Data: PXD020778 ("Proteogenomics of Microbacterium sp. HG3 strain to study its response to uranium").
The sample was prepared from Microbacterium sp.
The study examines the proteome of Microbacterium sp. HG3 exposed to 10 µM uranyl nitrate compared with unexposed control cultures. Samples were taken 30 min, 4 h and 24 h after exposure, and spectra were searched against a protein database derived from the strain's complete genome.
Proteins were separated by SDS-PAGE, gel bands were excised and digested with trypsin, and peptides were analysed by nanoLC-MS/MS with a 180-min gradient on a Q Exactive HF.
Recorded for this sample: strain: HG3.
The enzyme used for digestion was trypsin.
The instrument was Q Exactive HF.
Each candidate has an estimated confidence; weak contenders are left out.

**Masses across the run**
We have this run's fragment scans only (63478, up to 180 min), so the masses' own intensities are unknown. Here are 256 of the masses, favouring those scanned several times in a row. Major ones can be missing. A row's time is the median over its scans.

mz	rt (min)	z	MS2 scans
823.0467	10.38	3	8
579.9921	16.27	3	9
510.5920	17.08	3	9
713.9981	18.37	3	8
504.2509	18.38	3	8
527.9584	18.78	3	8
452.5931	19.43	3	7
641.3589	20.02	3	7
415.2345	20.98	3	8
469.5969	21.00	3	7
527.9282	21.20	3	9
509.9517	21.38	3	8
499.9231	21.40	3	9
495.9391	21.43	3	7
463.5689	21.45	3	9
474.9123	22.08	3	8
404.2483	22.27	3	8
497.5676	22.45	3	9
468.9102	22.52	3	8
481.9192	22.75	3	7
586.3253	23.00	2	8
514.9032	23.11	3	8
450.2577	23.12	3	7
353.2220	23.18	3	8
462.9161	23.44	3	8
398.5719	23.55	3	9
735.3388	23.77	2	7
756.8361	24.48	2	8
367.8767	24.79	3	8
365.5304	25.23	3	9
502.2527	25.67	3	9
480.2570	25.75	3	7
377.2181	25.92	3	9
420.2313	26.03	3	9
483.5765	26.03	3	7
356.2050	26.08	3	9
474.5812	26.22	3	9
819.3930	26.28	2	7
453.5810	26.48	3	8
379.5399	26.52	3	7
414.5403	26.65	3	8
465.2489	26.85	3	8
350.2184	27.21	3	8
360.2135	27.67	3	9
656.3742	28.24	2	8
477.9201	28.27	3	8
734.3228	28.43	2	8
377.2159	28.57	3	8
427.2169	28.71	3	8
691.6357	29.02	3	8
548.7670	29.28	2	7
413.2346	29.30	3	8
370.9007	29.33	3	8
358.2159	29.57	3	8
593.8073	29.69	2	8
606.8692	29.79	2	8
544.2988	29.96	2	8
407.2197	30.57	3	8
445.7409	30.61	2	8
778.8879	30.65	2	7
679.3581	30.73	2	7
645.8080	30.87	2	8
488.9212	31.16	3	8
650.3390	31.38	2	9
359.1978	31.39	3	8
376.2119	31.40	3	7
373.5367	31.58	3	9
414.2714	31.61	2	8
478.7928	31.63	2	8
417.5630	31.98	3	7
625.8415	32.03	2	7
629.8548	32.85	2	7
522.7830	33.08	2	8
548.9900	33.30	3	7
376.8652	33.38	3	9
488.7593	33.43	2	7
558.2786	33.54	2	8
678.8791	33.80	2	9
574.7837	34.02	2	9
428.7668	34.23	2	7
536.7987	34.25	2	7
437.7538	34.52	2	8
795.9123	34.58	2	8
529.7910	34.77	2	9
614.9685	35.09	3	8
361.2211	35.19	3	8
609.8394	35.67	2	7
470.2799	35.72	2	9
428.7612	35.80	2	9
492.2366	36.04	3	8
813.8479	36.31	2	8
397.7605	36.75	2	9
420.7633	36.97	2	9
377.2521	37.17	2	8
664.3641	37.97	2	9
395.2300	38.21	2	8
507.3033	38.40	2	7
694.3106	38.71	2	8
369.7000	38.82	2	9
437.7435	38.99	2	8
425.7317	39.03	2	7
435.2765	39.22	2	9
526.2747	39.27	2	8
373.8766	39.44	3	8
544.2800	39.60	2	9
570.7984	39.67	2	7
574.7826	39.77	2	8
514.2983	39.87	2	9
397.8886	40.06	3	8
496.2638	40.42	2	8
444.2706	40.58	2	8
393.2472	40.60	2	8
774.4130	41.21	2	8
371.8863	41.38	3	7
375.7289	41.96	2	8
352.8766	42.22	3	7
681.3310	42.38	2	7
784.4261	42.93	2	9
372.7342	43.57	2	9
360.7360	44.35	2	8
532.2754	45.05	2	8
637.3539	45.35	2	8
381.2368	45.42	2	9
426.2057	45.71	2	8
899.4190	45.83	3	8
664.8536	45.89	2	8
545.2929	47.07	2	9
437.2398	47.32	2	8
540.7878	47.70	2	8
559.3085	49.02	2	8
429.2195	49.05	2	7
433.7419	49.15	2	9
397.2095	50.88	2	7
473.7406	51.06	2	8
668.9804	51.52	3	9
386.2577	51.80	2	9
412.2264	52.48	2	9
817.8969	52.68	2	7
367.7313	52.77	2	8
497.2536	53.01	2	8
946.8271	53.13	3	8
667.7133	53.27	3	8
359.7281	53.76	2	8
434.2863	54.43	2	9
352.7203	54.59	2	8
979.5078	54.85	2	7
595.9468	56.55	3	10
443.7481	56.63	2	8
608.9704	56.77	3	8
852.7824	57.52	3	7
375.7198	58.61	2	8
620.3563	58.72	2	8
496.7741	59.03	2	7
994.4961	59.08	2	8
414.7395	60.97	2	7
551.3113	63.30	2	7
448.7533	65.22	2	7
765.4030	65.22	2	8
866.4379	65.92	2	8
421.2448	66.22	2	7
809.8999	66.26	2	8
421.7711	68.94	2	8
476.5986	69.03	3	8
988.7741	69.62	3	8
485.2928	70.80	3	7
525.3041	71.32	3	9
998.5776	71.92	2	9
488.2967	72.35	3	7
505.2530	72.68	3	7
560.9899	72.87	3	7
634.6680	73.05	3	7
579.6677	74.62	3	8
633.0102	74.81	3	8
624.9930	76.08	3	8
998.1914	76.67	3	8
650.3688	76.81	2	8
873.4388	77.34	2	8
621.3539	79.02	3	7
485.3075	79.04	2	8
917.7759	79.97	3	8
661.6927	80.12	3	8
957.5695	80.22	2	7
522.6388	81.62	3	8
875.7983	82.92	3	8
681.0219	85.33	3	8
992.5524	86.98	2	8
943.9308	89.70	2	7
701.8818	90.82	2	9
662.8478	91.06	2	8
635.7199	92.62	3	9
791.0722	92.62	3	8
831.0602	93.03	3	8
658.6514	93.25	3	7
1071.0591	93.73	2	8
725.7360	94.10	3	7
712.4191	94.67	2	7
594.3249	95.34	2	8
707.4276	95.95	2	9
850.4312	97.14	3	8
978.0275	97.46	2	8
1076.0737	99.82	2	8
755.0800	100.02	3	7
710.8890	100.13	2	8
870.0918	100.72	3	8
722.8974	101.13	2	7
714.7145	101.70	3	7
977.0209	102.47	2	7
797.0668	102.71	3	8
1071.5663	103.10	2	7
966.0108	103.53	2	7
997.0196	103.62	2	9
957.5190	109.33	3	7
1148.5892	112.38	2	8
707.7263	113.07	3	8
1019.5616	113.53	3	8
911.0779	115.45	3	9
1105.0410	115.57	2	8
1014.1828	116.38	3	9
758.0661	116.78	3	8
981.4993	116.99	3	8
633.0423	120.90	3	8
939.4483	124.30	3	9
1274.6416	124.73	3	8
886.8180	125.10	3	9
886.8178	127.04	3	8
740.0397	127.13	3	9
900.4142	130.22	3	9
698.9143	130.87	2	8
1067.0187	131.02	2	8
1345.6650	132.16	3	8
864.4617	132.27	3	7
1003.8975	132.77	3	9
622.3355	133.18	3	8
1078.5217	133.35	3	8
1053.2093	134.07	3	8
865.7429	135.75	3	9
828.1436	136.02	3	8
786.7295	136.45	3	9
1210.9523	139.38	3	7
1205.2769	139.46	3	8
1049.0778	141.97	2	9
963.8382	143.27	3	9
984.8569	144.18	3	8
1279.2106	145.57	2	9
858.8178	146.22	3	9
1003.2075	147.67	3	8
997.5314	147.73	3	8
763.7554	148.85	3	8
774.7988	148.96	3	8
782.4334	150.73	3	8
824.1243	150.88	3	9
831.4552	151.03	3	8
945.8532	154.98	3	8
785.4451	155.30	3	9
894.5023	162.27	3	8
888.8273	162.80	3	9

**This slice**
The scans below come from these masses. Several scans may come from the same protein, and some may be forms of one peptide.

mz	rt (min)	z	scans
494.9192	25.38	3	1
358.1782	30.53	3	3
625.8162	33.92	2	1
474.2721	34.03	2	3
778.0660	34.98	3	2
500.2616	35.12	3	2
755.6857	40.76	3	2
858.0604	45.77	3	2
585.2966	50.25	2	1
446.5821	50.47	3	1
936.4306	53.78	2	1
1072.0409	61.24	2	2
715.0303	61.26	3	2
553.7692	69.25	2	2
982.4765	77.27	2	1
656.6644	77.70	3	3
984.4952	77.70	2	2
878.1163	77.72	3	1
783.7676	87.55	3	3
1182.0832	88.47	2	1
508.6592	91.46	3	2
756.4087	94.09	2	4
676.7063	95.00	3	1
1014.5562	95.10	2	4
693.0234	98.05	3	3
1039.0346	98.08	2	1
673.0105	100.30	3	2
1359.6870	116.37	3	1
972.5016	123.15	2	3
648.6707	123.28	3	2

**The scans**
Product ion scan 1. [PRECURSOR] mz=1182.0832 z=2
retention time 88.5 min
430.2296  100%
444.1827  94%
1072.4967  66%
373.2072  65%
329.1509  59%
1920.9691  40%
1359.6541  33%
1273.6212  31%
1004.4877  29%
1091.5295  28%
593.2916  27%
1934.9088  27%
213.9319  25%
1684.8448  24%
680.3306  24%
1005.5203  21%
Peptide candidates: {"RGDDWTILDTVSPNLSYGPEK": 0.90}
Annotation: y4 430.23 | b4 444.18 | b9 1072.50 | y3 373.21 | b3 329.15 | b12 1359.65 | y12-H2O 1273.62 | y9 1004.49 | y10 1091.53 | y5 593.29 | y6 680.33

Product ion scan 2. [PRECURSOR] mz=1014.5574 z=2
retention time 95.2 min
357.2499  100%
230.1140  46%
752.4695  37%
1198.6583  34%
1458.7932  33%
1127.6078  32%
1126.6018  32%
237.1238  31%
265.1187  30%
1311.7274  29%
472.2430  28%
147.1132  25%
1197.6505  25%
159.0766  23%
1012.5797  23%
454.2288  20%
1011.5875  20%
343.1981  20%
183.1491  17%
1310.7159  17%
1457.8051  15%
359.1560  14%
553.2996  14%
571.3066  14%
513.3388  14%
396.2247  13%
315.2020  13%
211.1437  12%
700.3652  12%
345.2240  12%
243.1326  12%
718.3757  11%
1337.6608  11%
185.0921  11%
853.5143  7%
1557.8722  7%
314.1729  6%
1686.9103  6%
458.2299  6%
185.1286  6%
Peptide candidates: {"SAAIEVFLADGTTPAAGVPLK": 0.99}
Annotation: y3 357.25 | b3 230.11 | y8 752.47 | y13 isotope 1198.66 | y12 isotope 1127.61 | y12 1126.60 | b5 472.24 | y1 147.11 | y13 1197.65 | b2 159.08 | b5-H2O 454.23 | y11 1011.59 | b4 343.20 | int PL-CO 183.15 | y14 1310.72 | y15 1457.81 | b6-H2O 553.30 | b6 571.31 | y5 513.34 | int PAAGV 396.22 | a4 315.20 | int PL 211.14 | b7-H2O 700.37 | int IE 243.13 | b7 718.38 | y9 853.51 | int AIE 314.17 | int AI 185.13

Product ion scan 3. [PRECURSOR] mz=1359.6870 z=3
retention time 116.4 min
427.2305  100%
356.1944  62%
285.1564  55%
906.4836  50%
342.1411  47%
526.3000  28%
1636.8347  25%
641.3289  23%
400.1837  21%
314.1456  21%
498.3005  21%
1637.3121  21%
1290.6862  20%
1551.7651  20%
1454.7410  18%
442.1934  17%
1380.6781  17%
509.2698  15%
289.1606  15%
Peptide candidates: {"LQNAVDYGLTAGIHSLDSDEVATWLDRVEAGNLYVNR isolated at M+2": 0.50, "LQNAVDYGLTAGIHSLDSDEVATWLDRVEAGN[Deamidated]LYVNR isolated at M+1": 0.10, "something else": 0.40}
Deamidation and a 13C precursor both add about 1 Da.
Annotation (best match): b4 427.23 | b3 356.19 | int NAV 285.16 | y8 906.48 | b5 526.30 | b16-NH3 1636.83 | b6 641.33 | int NAVD 400.18 | int QNA 314.15 | y11 1290.69 | b5-NH3 509.27 | y2 289.16

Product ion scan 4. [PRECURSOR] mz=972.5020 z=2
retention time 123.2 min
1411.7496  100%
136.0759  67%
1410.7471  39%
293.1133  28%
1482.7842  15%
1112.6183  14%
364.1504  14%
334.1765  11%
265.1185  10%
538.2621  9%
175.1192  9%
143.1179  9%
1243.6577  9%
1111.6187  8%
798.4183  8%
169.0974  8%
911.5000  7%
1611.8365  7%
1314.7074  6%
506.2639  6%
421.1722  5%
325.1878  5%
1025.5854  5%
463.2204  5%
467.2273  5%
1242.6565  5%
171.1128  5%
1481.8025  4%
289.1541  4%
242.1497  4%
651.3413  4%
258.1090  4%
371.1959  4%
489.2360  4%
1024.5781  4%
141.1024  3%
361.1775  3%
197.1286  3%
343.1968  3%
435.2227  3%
Peptide candidates: {"GIYEAPAMSLLFIAYER": 0.98}
Annotation: Y immonium 136.08 | y12 1410.75 | int YE 293.11 | int YEA 364.15 | b3 334.18 | int YE-CO 265.12 | y4 538.26 | y1 175.12 | a2 143.12 | y9 1111.62 | y6 798.42 | int AP 169.10 | y7 911.50 | b4 463.22 | y3 467.23 | y10 1242.66 | b2 171.11 | y5 651.34 | y8 1024.58 | int AP-CO 141.10 | a4 435.22

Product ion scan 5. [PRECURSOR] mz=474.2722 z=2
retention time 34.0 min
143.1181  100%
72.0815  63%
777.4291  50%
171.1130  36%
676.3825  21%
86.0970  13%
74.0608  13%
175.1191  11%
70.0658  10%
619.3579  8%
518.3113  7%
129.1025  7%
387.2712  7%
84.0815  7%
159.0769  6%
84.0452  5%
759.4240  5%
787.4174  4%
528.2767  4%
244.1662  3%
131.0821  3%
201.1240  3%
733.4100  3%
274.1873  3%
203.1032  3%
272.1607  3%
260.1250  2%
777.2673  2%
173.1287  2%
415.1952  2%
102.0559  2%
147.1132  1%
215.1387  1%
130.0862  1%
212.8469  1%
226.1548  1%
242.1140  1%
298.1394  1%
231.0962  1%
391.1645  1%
Peptide candidates: {"AVTGTMLVR": 0.99}
Annotation: a2 143.12 | V immonium 72.08 | y7 777.43 | b2 171.11 | y6 676.38 | L/I immonium 86.10 | T immonium 74.06 | y1 175.12 | y5 619.36 | y4 518.31 | y3 387.27 | int TG 159.08 | y7-H2O 759.42 | a3 244.17 | int TG-CO 131.08 | int VT 201.12 | y2 274.19 | b3 272.16 | int TGT 260.13 | int VT-CO 173.13 | int TGT-H2O 242.11 | int TGTM 391.16

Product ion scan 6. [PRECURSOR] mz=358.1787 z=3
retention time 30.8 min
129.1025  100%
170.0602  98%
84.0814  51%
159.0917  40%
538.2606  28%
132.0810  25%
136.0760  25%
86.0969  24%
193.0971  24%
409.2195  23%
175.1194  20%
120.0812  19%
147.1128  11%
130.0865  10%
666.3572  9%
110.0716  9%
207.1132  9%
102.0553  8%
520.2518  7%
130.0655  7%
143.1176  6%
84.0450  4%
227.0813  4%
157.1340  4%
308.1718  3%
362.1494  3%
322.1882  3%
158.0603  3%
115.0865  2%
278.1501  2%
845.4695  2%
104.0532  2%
Peptide candidates: {"WGYKESFR": 0.99}
Annotation: K-NH3 immonium 84.08 | W immonium 159.09 | y4 538.26 | Y immonium 136.08 | y3 409.22 | y1 175.12 | F immonium 120.08 | y5 666.36 | E immonium 102.06 | y4-H2O 520.25 | E-H2O immonium 84.05 | y2 322.19

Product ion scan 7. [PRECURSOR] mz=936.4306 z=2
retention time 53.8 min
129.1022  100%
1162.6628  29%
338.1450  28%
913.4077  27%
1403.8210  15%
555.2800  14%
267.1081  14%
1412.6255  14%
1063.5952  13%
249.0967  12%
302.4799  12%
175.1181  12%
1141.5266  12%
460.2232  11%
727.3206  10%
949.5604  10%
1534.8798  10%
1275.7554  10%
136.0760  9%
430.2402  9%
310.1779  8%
Peptide candidates: {"AMKEDGVDIWGDGSTYK": 0.90}
Annotation: y1-H2O 129.10 | y8 913.41 | y5 555.28 | y13 1412.63 | y10 1141.53 | b4 460.22 | y7 727.32 | Y immonium 136.08 | y2 310.18
Looks chimeric with: EHAMGAIVNGIVLHGPTR/2 at m/z 936.50, with y1 175.12 | b2 267.11 | b3 338.15 | y4 430.24 | y9 949.56 | y12 1275.76 | y14 1403.82

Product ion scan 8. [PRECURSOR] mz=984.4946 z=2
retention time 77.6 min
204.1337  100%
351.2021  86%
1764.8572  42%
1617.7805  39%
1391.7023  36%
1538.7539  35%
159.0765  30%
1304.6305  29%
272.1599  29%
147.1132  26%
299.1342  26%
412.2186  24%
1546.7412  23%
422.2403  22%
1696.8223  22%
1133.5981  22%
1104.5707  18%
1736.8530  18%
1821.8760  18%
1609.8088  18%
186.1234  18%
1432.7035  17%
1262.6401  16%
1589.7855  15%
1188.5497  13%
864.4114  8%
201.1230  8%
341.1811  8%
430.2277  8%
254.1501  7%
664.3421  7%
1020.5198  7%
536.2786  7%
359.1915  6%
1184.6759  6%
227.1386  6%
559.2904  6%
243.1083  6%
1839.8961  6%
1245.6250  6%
Peptide candidates: {"SALSAFEELRAEQNAFGK": 0.99}
Annotation: y2 204.13 | y3 351.20 | b16 1764.86 | b15 1617.78 | y12 1391.70 | y13 1538.75 | b2 159.08 | b12 1304.63 | b3 272.16 | y1 147.11 | b5-H2O 412.22 | b14 1546.74 | y4 422.24 | y15 1696.82 | y10 1133.60 | b10 1104.57 | a16 1736.85 | b17 1821.88 | y14 1609.81 | y2-H2O 186.12 | b13 1432.70 | y11 1262.64 | a15 1589.79 | y8 864.41 | int LS 201.12 | b4-H2O 341.18 | b5 430.23 | b3-H2O 254.15 | y6 664.34 | y9 1020.52 | y5 536.28 | b4 359.19 | b6-H2O 559.29 | int QN 243.11 | y11-NH3 1245.63

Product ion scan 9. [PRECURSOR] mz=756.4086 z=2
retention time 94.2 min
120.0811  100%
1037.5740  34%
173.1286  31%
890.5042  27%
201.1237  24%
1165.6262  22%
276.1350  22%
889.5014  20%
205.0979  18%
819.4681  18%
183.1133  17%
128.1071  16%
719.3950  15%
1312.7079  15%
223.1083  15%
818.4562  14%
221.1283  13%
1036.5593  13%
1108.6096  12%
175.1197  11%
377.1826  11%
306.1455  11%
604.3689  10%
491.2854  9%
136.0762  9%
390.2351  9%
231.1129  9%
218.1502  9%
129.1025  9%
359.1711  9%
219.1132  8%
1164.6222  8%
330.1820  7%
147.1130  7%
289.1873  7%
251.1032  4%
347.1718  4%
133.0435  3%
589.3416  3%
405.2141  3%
Peptide candidates: {"VTFGAFAVDLTTAAK": 0.99}
Annotation: F immonium 120.08 | a2 173.13 | b2 201.12 | int FGA 276.14 | y9 889.50 | int FG 205.10 | b2-H2O 183.11 | y7 719.40 | y8 818.46 | y10 1036.56 | int TFGA 377.18 | int TFG 306.15 | y6 604.37 | y5 491.29 | y4 390.24 | y2 218.15 | y1-H2O 129.10 | int AF 219.11 | y12 1164.62 | b3-H2O 330.18 | y1 147.11 | y3 289.19 | int GAFA 347.17 | b4 405.21

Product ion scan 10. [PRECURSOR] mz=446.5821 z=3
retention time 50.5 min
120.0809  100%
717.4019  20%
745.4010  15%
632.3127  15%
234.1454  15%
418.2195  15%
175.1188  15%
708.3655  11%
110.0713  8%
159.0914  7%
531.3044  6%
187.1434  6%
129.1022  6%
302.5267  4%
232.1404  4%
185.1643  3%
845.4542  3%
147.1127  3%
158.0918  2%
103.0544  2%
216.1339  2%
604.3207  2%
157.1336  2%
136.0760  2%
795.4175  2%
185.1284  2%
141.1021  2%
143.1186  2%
Peptide candidates: {"LLEHSGAVLWGR": 0.99}
Annotation: y3 418.22 | y1 175.12 | b7 708.37 | H immonium 110.07 | W immonium 159.09 | y4 531.30 | y2 232.14 | y8 845.45 | y1-NH3 158.09

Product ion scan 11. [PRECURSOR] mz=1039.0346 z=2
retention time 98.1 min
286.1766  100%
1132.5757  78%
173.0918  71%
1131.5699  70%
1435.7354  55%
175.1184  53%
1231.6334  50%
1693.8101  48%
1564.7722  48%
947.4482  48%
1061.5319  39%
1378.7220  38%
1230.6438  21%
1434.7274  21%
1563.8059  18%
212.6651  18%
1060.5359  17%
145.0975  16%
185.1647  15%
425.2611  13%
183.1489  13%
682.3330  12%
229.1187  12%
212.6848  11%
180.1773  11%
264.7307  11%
Peptide candidates: {"TALVEEGFVALSC[Carbamidomethyl]GAFHIR": 0.99}
Annotation: b3 286.18 | y10 isotope 1132.58 | b2 173.09 | y10 1131.57 | y1 175.12 | y8 947.45 | y11 1230.64 | y13 1434.73 | y9 1060.54 | a2 145.10 | y3 425.26 | b7-H2O 682.33 | int VE 229.12

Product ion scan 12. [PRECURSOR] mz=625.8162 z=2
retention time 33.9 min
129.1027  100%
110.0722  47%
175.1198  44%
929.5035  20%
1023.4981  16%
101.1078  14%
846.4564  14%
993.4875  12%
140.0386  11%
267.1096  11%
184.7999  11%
Peptide candidates: {"KEM[Oxidation]SDWLVAR": 0.90}
Annotation: y1 175.12 | a1 101.11 | y7 846.46 | y8 993.49

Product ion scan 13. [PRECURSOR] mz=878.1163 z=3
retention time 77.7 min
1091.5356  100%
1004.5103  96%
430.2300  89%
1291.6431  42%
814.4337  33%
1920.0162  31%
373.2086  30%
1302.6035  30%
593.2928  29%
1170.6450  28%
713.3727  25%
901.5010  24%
Compared with scan 1, the neutral mass is about 269.18 Da heavier. Shared peaks include that scan's y3, y4, y5, y9 and y10. Moved by the same mass: that scan's b4 to 713.37 (b6 here).
Peptide candidates: {"LRRGDDWTILDTVSPNLSYGPEK": 0.90}
Annotation: y10 1091.54 | y9 1004.51 | y4 430.23 | y12 1291.64 | y3 373.21 | y5 593.29 | b6 713.37

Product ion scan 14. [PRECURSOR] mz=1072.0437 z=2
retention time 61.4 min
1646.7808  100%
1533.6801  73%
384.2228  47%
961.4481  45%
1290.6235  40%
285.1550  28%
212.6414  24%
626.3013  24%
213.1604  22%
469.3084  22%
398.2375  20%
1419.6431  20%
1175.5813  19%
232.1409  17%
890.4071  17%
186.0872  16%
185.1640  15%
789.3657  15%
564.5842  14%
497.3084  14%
Peptide candidates: {"LVNGILNEDTLATYHEQGR": 0.99}
Annotation: y14 1646.78 | y13 1533.68 | b4 384.22 | y8 961.45 | int NGI 285.16 | y5 626.30 | b2 213.16 | int NGIL 398.24 | y12 1419.64 | y10 1175.58 | y2 232.14 | y7 890.41 | int QG 186.09 | a2 185.16 | y6 789.37 | b5 497.31

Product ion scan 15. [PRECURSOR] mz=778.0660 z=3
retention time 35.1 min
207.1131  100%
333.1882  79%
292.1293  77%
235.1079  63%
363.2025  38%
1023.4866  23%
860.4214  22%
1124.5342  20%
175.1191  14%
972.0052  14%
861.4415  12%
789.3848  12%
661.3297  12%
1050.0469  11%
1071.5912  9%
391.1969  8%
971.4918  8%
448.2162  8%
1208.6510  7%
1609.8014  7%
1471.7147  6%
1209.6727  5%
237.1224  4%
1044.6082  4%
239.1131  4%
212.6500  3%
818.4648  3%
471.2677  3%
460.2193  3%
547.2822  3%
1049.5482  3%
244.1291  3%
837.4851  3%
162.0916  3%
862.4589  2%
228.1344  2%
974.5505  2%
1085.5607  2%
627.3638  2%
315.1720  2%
Peptide candidates: {"YAGVSVQRPLHTYAQNVDGTR": 0.99}
Annotation: a2 207.11 | y3 333.19 | b3 292.13 | b2 235.11 | a4 363.20 | y9 1023.49 | y8 860.42 | y10 1124.53 | y1 175.12 | y7 789.38 | y6 661.33 | b10 1071.59 | b4 391.20 | y17++ 971.49 | y4 448.22 | b11 1208.65 | y14-H2O 1609.80 | y13 1471.71 | int HT 239.11 | int SVQR 471.27 | b5-H2O 460.22 | y5 547.28 | y19++ 1049.55 | int GVS 244.13 | int VQ 228.13

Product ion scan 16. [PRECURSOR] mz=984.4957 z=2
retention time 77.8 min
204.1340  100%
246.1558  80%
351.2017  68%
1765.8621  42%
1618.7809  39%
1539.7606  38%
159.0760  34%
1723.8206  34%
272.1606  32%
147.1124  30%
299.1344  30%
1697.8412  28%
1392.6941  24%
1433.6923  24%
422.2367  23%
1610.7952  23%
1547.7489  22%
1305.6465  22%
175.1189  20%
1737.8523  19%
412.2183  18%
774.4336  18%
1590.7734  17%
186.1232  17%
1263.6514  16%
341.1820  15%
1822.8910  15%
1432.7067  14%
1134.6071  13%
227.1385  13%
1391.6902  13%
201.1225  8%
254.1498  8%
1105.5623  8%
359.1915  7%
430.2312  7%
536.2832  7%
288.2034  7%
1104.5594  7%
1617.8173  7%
Same precursor as scan 8 and at about the same time. Shared peaks include that scan's b10, b13, y1, y2, y3, y4, y5 and y12.
Peptide candidates: {"SALSAFEELRAEQNAFGK": 0.99}
Annotation: y2 204.13 | y3 351.20 | b2 159.08 | b3 272.16 | y1 147.11 | y4 422.24 | b5-H2O 412.22 | y2-H2O 186.12 | b4-H2O 341.18 | b13 1432.71 | y12 1391.69 | int LS 201.12 | b3-H2O 254.15 | b10 isotope 1105.56 | b4 359.19 | b5 430.23 | y5 536.28 | b10 1104.56

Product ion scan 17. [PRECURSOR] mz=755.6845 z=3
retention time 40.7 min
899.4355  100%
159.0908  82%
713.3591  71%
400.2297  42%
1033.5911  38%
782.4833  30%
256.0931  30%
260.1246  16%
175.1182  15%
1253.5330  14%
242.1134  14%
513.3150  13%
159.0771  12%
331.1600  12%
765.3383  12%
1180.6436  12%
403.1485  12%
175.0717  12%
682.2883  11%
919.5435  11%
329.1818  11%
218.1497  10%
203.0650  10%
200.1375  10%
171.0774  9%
Peptide candidates: {"DSAEKAYSTDANIWGATHEAK": 0.90}
Annotation: y8 899.44 | W immonium 159.09 | y7 713.36 | b3-H2O 256.09 | b12 1253.53 | int SA 159.08 | b7 765.34 | b4 403.15 | a2 175.07 | y3-H2O 329.18 | y2 218.15 | b2 203.07 | y2-H2O 200.14
Looks chimeric with: STAAFGGHGVILPQR/2 at m/z 755.91, with y1 175.12 | b3 260.12 | b4 331.16 | y3 400.23 | y4 513.32 | y7 782.48 | y8 919.54 | y10 1033.59

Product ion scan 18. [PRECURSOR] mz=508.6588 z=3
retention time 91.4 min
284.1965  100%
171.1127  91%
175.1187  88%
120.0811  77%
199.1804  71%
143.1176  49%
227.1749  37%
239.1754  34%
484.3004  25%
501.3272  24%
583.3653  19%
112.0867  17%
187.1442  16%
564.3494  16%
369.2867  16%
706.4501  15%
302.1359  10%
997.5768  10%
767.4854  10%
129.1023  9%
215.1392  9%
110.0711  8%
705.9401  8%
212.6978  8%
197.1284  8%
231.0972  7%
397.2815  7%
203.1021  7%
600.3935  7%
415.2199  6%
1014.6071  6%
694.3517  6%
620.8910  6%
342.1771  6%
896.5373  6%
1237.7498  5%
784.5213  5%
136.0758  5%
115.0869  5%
Peptide candidates: {"IGLILTEALVGLRR": 0.99}
Annotation: b3 284.20 | b2 171.11 | y1 175.12 | int LI-CO 199.18 | a2 143.12 | int LI 227.17 | y4-NH3 484.30 | y4 501.33 | y5-NH3 583.37 | R-NH3 immonium 112.09 | int LT-CO 187.14 | y10++ 564.35 | a4 369.29 | int TEA 302.14 | y9-NH3 997.58 | y7-NH3 767.49 | int LT 215.14 | y13++ 705.94 | int LT-H2O 197.13 | int TE 231.10 | b4 397.28 | int TE-CO 203.10 | y5 600.39 | int LTEA 415.22 | y9 1014.61 | y11++ 620.89 | y8-NH3 896.54 | y7 784.52

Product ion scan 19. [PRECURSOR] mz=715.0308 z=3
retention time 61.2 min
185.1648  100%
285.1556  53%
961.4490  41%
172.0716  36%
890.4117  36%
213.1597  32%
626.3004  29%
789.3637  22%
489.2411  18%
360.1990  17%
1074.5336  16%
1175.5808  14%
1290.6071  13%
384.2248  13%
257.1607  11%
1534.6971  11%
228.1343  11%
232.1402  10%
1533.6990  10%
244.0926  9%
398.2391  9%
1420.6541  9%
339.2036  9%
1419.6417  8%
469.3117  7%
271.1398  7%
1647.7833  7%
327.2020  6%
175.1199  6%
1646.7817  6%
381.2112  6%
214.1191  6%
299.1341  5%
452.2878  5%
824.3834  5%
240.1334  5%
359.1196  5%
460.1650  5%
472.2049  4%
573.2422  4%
The same neutral mass as scan 14, in a different charge state and at about the same time. Shared peaks include that scan's y5, y6, y7, y8, y10, y12, y13 and y14.
Peptide candidates: {"LVNGILNEDTLATYHEQGR": 0.99}
Annotation: a2 185.16 | int NGI 285.16 | y8 961.45 | int NG 172.07 | y7 890.41 | b2 213.16 | y5 626.30 | y6 789.36 | y4 489.24 | y3 360.20 | y9 1074.53 | y10 1175.58 | y11 1290.61 | b4 384.22 | y13 isotope 1534.70 | int LN 228.13 | y2 232.14 | y13 1533.70 | int NE 244.09 | int NGIL 398.24 | y12 isotope 1420.65 | y12 1419.64 | int VNG 271.14 | y14 isotope 1647.78 | b3 327.20 | y1 175.12 | y14 1646.78 | int VN 214.12 | int NED 359.12 | int NEDT 460.17 | int LNED 472.20

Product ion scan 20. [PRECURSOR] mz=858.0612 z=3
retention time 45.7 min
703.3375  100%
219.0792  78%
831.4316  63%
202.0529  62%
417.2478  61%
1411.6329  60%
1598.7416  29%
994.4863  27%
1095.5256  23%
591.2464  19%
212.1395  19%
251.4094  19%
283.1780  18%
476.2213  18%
Peptide candidates: {"AM[Oxidation]KEDGVDIWGDGSTYKGNDIER": 0.90}
Annotation: y6 703.34 | b2 219.08 | y7 831.43 | y3 417.25 | y13 1411.63 | y8 994.49 | y9 1095.53 | b5 591.25 | b3-CH4SO 283.18 | b4 476.22

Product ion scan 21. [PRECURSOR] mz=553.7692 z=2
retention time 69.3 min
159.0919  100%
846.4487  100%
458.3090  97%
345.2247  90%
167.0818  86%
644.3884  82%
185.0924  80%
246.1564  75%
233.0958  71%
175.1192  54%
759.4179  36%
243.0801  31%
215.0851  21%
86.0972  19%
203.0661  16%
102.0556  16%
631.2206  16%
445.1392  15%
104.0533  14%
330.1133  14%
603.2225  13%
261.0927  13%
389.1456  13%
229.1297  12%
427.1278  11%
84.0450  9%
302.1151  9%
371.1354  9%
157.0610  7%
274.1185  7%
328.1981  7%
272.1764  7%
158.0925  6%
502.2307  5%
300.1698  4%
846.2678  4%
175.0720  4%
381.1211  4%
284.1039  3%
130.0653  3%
Peptide candidates: {"EMSDWLVAR": 0.99}
Annotation: W immonium 159.09 | y7 846.45 | y4 458.31 | y3 345.22 | y5 644.39 | y2 246.16 | a2 233.10 | y1 175.12 | y6 759.42 | b2-H2O 243.08 | L/I immonium 86.10 | int SD 203.07 | a1 102.06 | b5-H2O 631.22 | b4-H2O 445.14 | M immonium 104.05 | b3-H2O 330.11 | b2 261.09 | int SDW 389.15 | y2-NH3 229.13 | E-H2O immonium 84.05 | int DW 302.12 | int SDW-H2O 371.14 | int DW-CO 274.12 | y3-NH3 328.20 | int WL-CO 272.18 | y1-NH3 158.09 | int SDWL 502.23 | int WL 300.17 | int SD-CO 175.07

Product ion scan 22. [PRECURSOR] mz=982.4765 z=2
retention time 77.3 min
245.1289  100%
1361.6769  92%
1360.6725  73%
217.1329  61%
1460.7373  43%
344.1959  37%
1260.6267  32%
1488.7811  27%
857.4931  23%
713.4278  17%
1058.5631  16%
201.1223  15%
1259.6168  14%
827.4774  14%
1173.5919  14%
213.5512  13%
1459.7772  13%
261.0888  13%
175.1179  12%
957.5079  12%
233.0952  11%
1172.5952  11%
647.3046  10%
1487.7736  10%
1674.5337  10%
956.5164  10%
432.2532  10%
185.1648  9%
Peptide candidates: {"MEPFVTSDTENPALSGLR": 0.99}
Annotation: y13 isotope 1361.68 | y13 1360.67 | int PFV 344.20 | y7 713.43 | y12 1259.62 | y8 827.48 | y11 isotope 1173.59 | b2 261.09 | y1 175.12 | a2 233.10 | y11 1172.60 | int PFVTSD 647.30 | y9 956.52 | y4 432.25

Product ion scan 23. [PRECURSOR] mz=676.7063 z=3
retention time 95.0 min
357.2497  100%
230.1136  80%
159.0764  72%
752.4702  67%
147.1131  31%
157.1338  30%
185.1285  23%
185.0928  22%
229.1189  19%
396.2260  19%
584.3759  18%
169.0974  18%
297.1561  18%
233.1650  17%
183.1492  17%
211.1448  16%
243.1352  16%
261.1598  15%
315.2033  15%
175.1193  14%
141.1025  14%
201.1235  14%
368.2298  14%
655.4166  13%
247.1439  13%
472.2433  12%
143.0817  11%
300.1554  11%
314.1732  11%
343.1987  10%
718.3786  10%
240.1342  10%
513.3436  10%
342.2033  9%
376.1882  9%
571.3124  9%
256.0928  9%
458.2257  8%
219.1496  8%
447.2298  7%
The same neutral mass as scan 2, in a different charge state and at about the same time. Shared peaks include that scan's b4, b5, b6, b7, y1, y3, y5 and y8.
Peptide candidates: {"SAAIEVFLADGTTPAAGVPLK": 0.99}
Annotation: y3 357.25 | b3 230.11 | b2 159.08 | y8 752.47 | y1 147.11 | int AI-CO 157.13 | int AI 185.13 | int EV 229.12 | int PAAGV 396.23 | y6 584.38 | int PA 169.10 | int PAAG 297.16 | int FL-CO 233.17 | int PL-CO 183.15 | int PL 211.14 | int IE 243.14 | int FL 261.16 | a4 315.20 | int PA-CO 141.10 | int EV-CO 201.12 | y8-NH3++ 368.23 | y7 655.42 | int VF 247.14 | b5 472.24 | int AA 143.08 | int LAD 300.16 | int AIE 314.17 | b4 343.20 | b7 718.38 | int PAA 240.13 | y5 513.34 | int IEV 342.20 | int EVF 376.19 | b6 571.31 | int VF-CO 219.15

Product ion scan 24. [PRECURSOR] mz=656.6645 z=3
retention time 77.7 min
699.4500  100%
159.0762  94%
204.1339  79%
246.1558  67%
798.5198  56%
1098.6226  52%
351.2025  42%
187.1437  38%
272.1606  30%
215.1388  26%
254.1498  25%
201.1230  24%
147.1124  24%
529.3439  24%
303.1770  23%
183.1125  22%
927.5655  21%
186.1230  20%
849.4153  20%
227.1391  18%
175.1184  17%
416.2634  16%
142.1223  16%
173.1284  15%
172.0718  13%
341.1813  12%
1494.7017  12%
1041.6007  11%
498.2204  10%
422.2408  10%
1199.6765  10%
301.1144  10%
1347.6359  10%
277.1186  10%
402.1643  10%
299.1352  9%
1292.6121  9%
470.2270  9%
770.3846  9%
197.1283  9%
The same neutral mass as scan 8, at another charge and at about the same time. Recurring here: scan 8's b2, b3, y1, y2, y3 and y4.
Peptide candidates: {"SALSAFEELRAEQNAFGK": 0.90}
Annotation: b2 159.08 | y2 204.13 | y3 351.20 | b3 272.16 | b3-H2O 254.15 | y1 147.11 | y2-H2O 186.12 | b4-H2O 341.18 | y4 422.24

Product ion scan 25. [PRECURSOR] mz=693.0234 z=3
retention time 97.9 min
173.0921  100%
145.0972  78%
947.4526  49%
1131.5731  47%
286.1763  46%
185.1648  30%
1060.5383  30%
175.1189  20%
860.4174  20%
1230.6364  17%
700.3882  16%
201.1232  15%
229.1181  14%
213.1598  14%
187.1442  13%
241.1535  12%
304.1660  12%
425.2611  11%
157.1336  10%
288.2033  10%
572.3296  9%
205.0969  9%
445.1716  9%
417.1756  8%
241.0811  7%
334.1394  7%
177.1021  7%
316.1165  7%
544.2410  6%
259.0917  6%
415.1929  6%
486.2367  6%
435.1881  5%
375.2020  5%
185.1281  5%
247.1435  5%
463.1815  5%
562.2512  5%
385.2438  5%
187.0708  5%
Same neutral mass as scan 11, at another charge and at about the same time. Shared peaks include that scan's b2, b3, y1, y3, y8, y9, y10 and y11.
Peptide candidates: {"TALVEEGFVALSC[Carbamidomethyl]GAFHIR": 0.99}
Annotation: b2 173.09 | a2 145.10 | y8 947.45 | y10 1131.57 | b3 286.18 | int LV-CO 185.16 | y9 1060.54 | y1 175.12 | y7 860.42 | y11 1230.64 | y6 700.39 | int LS 201.12 | int VE 229.12 | int LV 213.16 | int GFV 304.17 | y3 425.26 | int AL-CO 157.13 | y2 288.20 | y4 572.33 | int GF 205.10 | int EE-H2O 241.08 | int EGF 334.14 | int GF-CO 177.10 | int EEG 316.12 | int EE 259.09 | int GFVA 375.20 | int AL 185.13 | int FV 247.14 | int EEGF 463.18 | b4 385.24 | int EG 187.07

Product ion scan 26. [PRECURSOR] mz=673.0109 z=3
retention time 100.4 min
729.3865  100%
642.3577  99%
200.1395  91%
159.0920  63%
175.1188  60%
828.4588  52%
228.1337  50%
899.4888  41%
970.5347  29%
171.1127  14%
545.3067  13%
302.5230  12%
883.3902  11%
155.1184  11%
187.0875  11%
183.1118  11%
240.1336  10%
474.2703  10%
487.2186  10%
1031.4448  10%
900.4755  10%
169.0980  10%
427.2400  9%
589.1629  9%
Peptide candidates: {"NLGSDGGLWFAAVSPAAVER": 0.98}
Annotation: y7 729.39 | y6 642.36 | a2 200.14 | W immonium 159.09 | y1 175.12 | y8 828.46 | b2 228.13 | y9 899.49 | y10 970.53 | int LG 171.11 | y5 545.31 | b9-NH3 883.39 | int PAA 240.13 | y4 474.27 | b5 487.22 | int PA 169.10

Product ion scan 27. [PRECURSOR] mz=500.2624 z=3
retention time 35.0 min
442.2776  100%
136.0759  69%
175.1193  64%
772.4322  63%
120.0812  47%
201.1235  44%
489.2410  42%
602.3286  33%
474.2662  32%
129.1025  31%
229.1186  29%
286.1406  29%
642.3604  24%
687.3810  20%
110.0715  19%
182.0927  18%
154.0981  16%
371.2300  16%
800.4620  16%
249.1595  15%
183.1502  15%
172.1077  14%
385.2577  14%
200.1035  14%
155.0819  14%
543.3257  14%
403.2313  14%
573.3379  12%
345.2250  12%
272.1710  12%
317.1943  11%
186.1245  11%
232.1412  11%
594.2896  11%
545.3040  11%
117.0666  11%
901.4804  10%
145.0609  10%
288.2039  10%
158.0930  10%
Peptide candidates: {"SGGKTYFNTTPLGR": 0.99}
Annotation: y4 442.28 | Y immonium 136.08 | y1 175.12 | F immonium 120.08 | y5 543.33 | y3 345.23 | y2 232.14 | b6 594.29 | a2 117.07 | b2 145.06 | y1-NH3 158.09

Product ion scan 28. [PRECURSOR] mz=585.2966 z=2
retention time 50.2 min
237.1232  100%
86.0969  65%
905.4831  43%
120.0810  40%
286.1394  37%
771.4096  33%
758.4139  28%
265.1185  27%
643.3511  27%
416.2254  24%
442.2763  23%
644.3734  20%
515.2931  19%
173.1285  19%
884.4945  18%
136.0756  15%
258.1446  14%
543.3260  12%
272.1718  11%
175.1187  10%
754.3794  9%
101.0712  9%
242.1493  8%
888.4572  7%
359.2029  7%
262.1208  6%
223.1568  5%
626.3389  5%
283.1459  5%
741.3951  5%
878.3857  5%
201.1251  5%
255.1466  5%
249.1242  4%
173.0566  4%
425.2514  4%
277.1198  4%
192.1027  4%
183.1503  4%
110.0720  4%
Compared with scan 27, the neutral mass is about 329.19 Da lighter. The peaks in common include scan 27's y1, y4 and y5.
Peptide candidates: {"TYFNTTPLGR": 0.90}
Annotation: a2 237.12 | L/I immonium 86.10 | y8 905.48 | F immonium 120.08 | y7 758.41 | b2 265.12 | y4 442.28 | y6 644.37 | Y immonium 136.08 | y5 543.33 | y1 175.12 | y8-NH3 888.46 | int FN 262.12 | y7-NH3 741.40 | y4-NH3 425.25
Looks chimeric with: DGLLQQVGSPR/2 at m/z 585.32, with b2 173.06 | y2 272.17 | b3 286.14 | y3 359.20 | y4 416.23 | y5 515.29 | y6 643.35 | y7 771.41 | y8 884.49

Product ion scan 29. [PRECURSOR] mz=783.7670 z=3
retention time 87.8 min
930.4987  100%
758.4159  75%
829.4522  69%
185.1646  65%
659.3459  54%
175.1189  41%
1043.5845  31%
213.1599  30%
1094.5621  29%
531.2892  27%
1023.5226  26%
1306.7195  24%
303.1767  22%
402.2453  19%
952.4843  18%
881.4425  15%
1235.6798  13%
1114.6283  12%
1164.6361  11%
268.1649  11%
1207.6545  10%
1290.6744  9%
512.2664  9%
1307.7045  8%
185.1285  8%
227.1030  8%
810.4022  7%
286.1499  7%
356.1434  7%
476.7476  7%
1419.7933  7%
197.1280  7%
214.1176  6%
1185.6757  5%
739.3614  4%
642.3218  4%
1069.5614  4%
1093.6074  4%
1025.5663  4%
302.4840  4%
Peptide candidates: {"LVPEEVRGAAAAAALTAVQEVQR": 0.99}
Annotation: y8 930.50 | y6 758.42 | y7 829.45 | a2 185.16 | y5 659.35 | y1 175.12 | y9 1043.58 | b2 213.16 | y4 531.29 | b14 1306.72 | y2 303.18 | y3 402.25 | b13 1235.68 | y10 1114.63 | b12 1164.64 | int AL 185.13 | int PE 227.10 | y2-NH3 286.15 | int PEE 356.14 | b15 1419.79 | int VP 197.13 | int AAA 214.12 | y5-NH3 642.32 | b11 1093.61 | y9-H2O 1025.57

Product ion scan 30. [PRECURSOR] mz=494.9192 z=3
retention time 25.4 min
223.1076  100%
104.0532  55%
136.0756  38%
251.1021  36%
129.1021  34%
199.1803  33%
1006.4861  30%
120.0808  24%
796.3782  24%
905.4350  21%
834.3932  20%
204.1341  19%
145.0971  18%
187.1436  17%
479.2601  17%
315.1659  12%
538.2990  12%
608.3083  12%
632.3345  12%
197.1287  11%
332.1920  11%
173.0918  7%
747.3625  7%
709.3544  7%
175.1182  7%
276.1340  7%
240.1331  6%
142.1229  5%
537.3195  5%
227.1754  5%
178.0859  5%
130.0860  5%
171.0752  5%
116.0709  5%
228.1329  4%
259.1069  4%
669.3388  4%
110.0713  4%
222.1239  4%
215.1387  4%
Peptide candidates: {"SYIITASDEEKAR": 0.98}
Annotation: a2 223.11 | Y immonium 136.08 | b2 251.10 | int II-CO 199.18 | y9 1006.49 | y8 905.44 | y7 834.39 | int TA-CO 145.10 | int IT-CO 187.14 | y11-NH3++ 608.31 | y5 632.33 | int IT-H2O 197.13 | int TA 173.09 | y6 747.36 | y1 175.12 | int II 227.18 | int IT 215.14
Looks chimeric with: QKLNAMSTEFQGK/3 at m/z 494.59, with y2 204.13 | y3 332.19 | y4 479.26 | y6 709.35 | y7 796.38

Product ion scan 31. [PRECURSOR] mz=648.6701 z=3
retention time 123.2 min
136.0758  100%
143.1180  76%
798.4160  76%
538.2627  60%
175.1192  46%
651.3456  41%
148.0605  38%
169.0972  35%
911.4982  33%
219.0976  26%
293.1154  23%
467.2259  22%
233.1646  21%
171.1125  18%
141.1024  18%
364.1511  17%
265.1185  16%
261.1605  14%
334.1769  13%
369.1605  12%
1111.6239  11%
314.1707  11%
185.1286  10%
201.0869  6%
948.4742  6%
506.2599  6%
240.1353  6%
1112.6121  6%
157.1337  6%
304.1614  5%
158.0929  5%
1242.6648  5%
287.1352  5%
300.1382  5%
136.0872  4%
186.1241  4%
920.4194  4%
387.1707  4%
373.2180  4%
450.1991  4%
The same neutral mass as scan 4, in a different charge state and at about the same time. Recurring here: that scan's y1, y3, y4, y5, y6, y7, y9 and y10.
Peptide candidates: {"GIYEAPAMSLLFIAYER": 0.95}
Annotation: Y immonium 136.08 | a2 143.12 | y6 798.42 | y4 538.26 | y1 175.12 | y5 651.35 | int AP 169.10 | y7 911.50 | int YE 293.12 | y3 467.23 | int LF-CO 233.16 | b2 171.11 | int AP-CO 141.10 | int YEA 364.15 | int YE-CO 265.12 | int LF 261.16 | b3 334.18 | y9 1111.62 | int IA 185.13 | int EA 201.09 | int APA 240.14 | int IA-CO 157.13 | y2 304.16 | y1-NH3 158.09 | y10 1242.66 | y2-NH3 287.14 | int PAM 300.14 | b9 920.42 | int PAMS 387.17 | y3-NH3 450.20

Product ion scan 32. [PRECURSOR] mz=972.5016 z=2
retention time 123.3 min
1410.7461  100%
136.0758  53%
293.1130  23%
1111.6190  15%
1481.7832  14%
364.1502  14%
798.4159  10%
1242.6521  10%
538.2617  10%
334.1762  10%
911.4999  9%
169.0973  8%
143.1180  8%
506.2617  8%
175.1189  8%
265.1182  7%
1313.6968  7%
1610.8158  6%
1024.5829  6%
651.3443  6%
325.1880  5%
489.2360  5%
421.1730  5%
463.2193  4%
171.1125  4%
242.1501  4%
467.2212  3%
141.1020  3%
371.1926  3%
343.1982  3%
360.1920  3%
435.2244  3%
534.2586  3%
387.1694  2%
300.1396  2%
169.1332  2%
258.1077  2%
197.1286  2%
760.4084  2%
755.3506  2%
The same neutral mass as scan 31, at another charge and at about the same time. The peaks in common include that scan's y1, y3, y4, y5, y6, y7, y9 and y10.
Peptide candidates: {"GIYEAPAMSLLFIAYER": 0.99}
Annotation: y12 1410.75 | Y immonium 136.08 | int YE 293.11 | y9 1111.62 | y13 1481.78 | int YEA 364.15 | y6 798.42 | y10 1242.65 | y4 538.26 | b3 334.18 | y7 911.50 | int AP 169.10 | a2 143.12 | a5 506.26 | y1 175.12 | int YE-CO 265.12 | y11 1313.70 | y14 1610.82 | y8 1024.58 | y5 651.34 | b4 463.22 | b2 171.11 | y3 467.22 | int AP-CO 141.10 | a4 435.22 | b5 534.26 | int PAMS 387.17 | int PAM 300.14

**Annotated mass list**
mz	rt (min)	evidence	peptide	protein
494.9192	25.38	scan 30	SYIITASDEEKAR	-
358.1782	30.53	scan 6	WGYKESFR	HtaA domain-containing protein (A0AAJ5VC56)
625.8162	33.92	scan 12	KEM[Oxidation]SDWLVAR	argG
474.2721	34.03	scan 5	AVTGTMLVR	argG
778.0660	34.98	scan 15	YAGVSVQRPLHTYAQNVDGTR	-
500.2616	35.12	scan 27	SGGKTYFNTTPLGR	argG
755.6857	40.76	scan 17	DSAEKAYSTDANIWGATHEAK	argG
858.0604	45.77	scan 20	AM[Oxidation]KEDGVDIWGDGSTYKGNDIER	argG
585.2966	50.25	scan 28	TYFNTTPLGR	argG
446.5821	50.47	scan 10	LLEHSGAVLWGR	-
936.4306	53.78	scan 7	AMKEDGVDIWGDGSTYK	argG
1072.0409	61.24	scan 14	LVNGILNEDTLATYHEQGR	argG
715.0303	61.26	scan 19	LVNGILNEDTLATYHEQGR	argG
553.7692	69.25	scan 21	EMSDWLVAR	argG
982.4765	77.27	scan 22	MEPFVTSDTENPALSGLR	-
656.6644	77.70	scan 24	SALSAFEELRAEQNAFGK	-
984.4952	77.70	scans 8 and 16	SALSAFEELRAEQNAFGK	-
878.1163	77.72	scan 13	LRRGDDWTILDTVSPNLSYGPEK	argG
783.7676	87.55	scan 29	LVPEEVRGAAAAAALTAVQEVQR	ftsE
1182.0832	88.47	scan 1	RGDDWTILDTVSPNLSYGPEK	argG
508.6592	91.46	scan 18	IGLILTEALVGLRR	-
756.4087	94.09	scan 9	VTFGAFAVDLTTAAK	a variant or close relative of HtaA domain-containing protein (A0AAJ5VC56)
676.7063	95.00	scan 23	SAAIEVFLADGTTPAAGVPLK	a variant or close relative of HtaA domain-containing protein (A0AAJ5VC56)
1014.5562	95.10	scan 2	SAAIEVFLADGTTPAAGVPLK	a variant or close relative of HtaA domain-containing protein (A0AAJ5VC56)
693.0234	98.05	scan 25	TALVEEGFVALSC[Carbamidomethyl]GAFHIR	argG
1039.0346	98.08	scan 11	TALVEEGFVALSC[Carbamidomethyl]GAFHIR	argG
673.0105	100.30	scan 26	NLGSDGGLWFAAVSPAAVER	-
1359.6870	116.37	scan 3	LQNAVDYGLTAGIHSLDSDEVATWLDRVEAGNLYVNR isolated at M+2 (only a guess)	-
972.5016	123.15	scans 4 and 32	GIYEAPAMSLLFIAYER	argG
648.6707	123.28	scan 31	GIYEAPAMSLLFIAYER	argG

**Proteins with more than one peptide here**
- Scans 1, 4, 5, 7, 11, 12, 13, 14, 17, 19, 20, 21, 25, 27, 28, 31 and 32: 13 peptides of Argininosuccinate synthase (argG, A0ACD4B6H0, Microbacterium maritypicum). These scans cover residues 75-139, 170-179, 185-205, 290-325 and 364-386 of its 481 residues.
- Scans 2, 6, 9 and 23: 3 peptides of HtaA domain-containing protein (PWF71_02330, A0AAJ5VC56, Microbacterium maritypicum) or of its close relatives.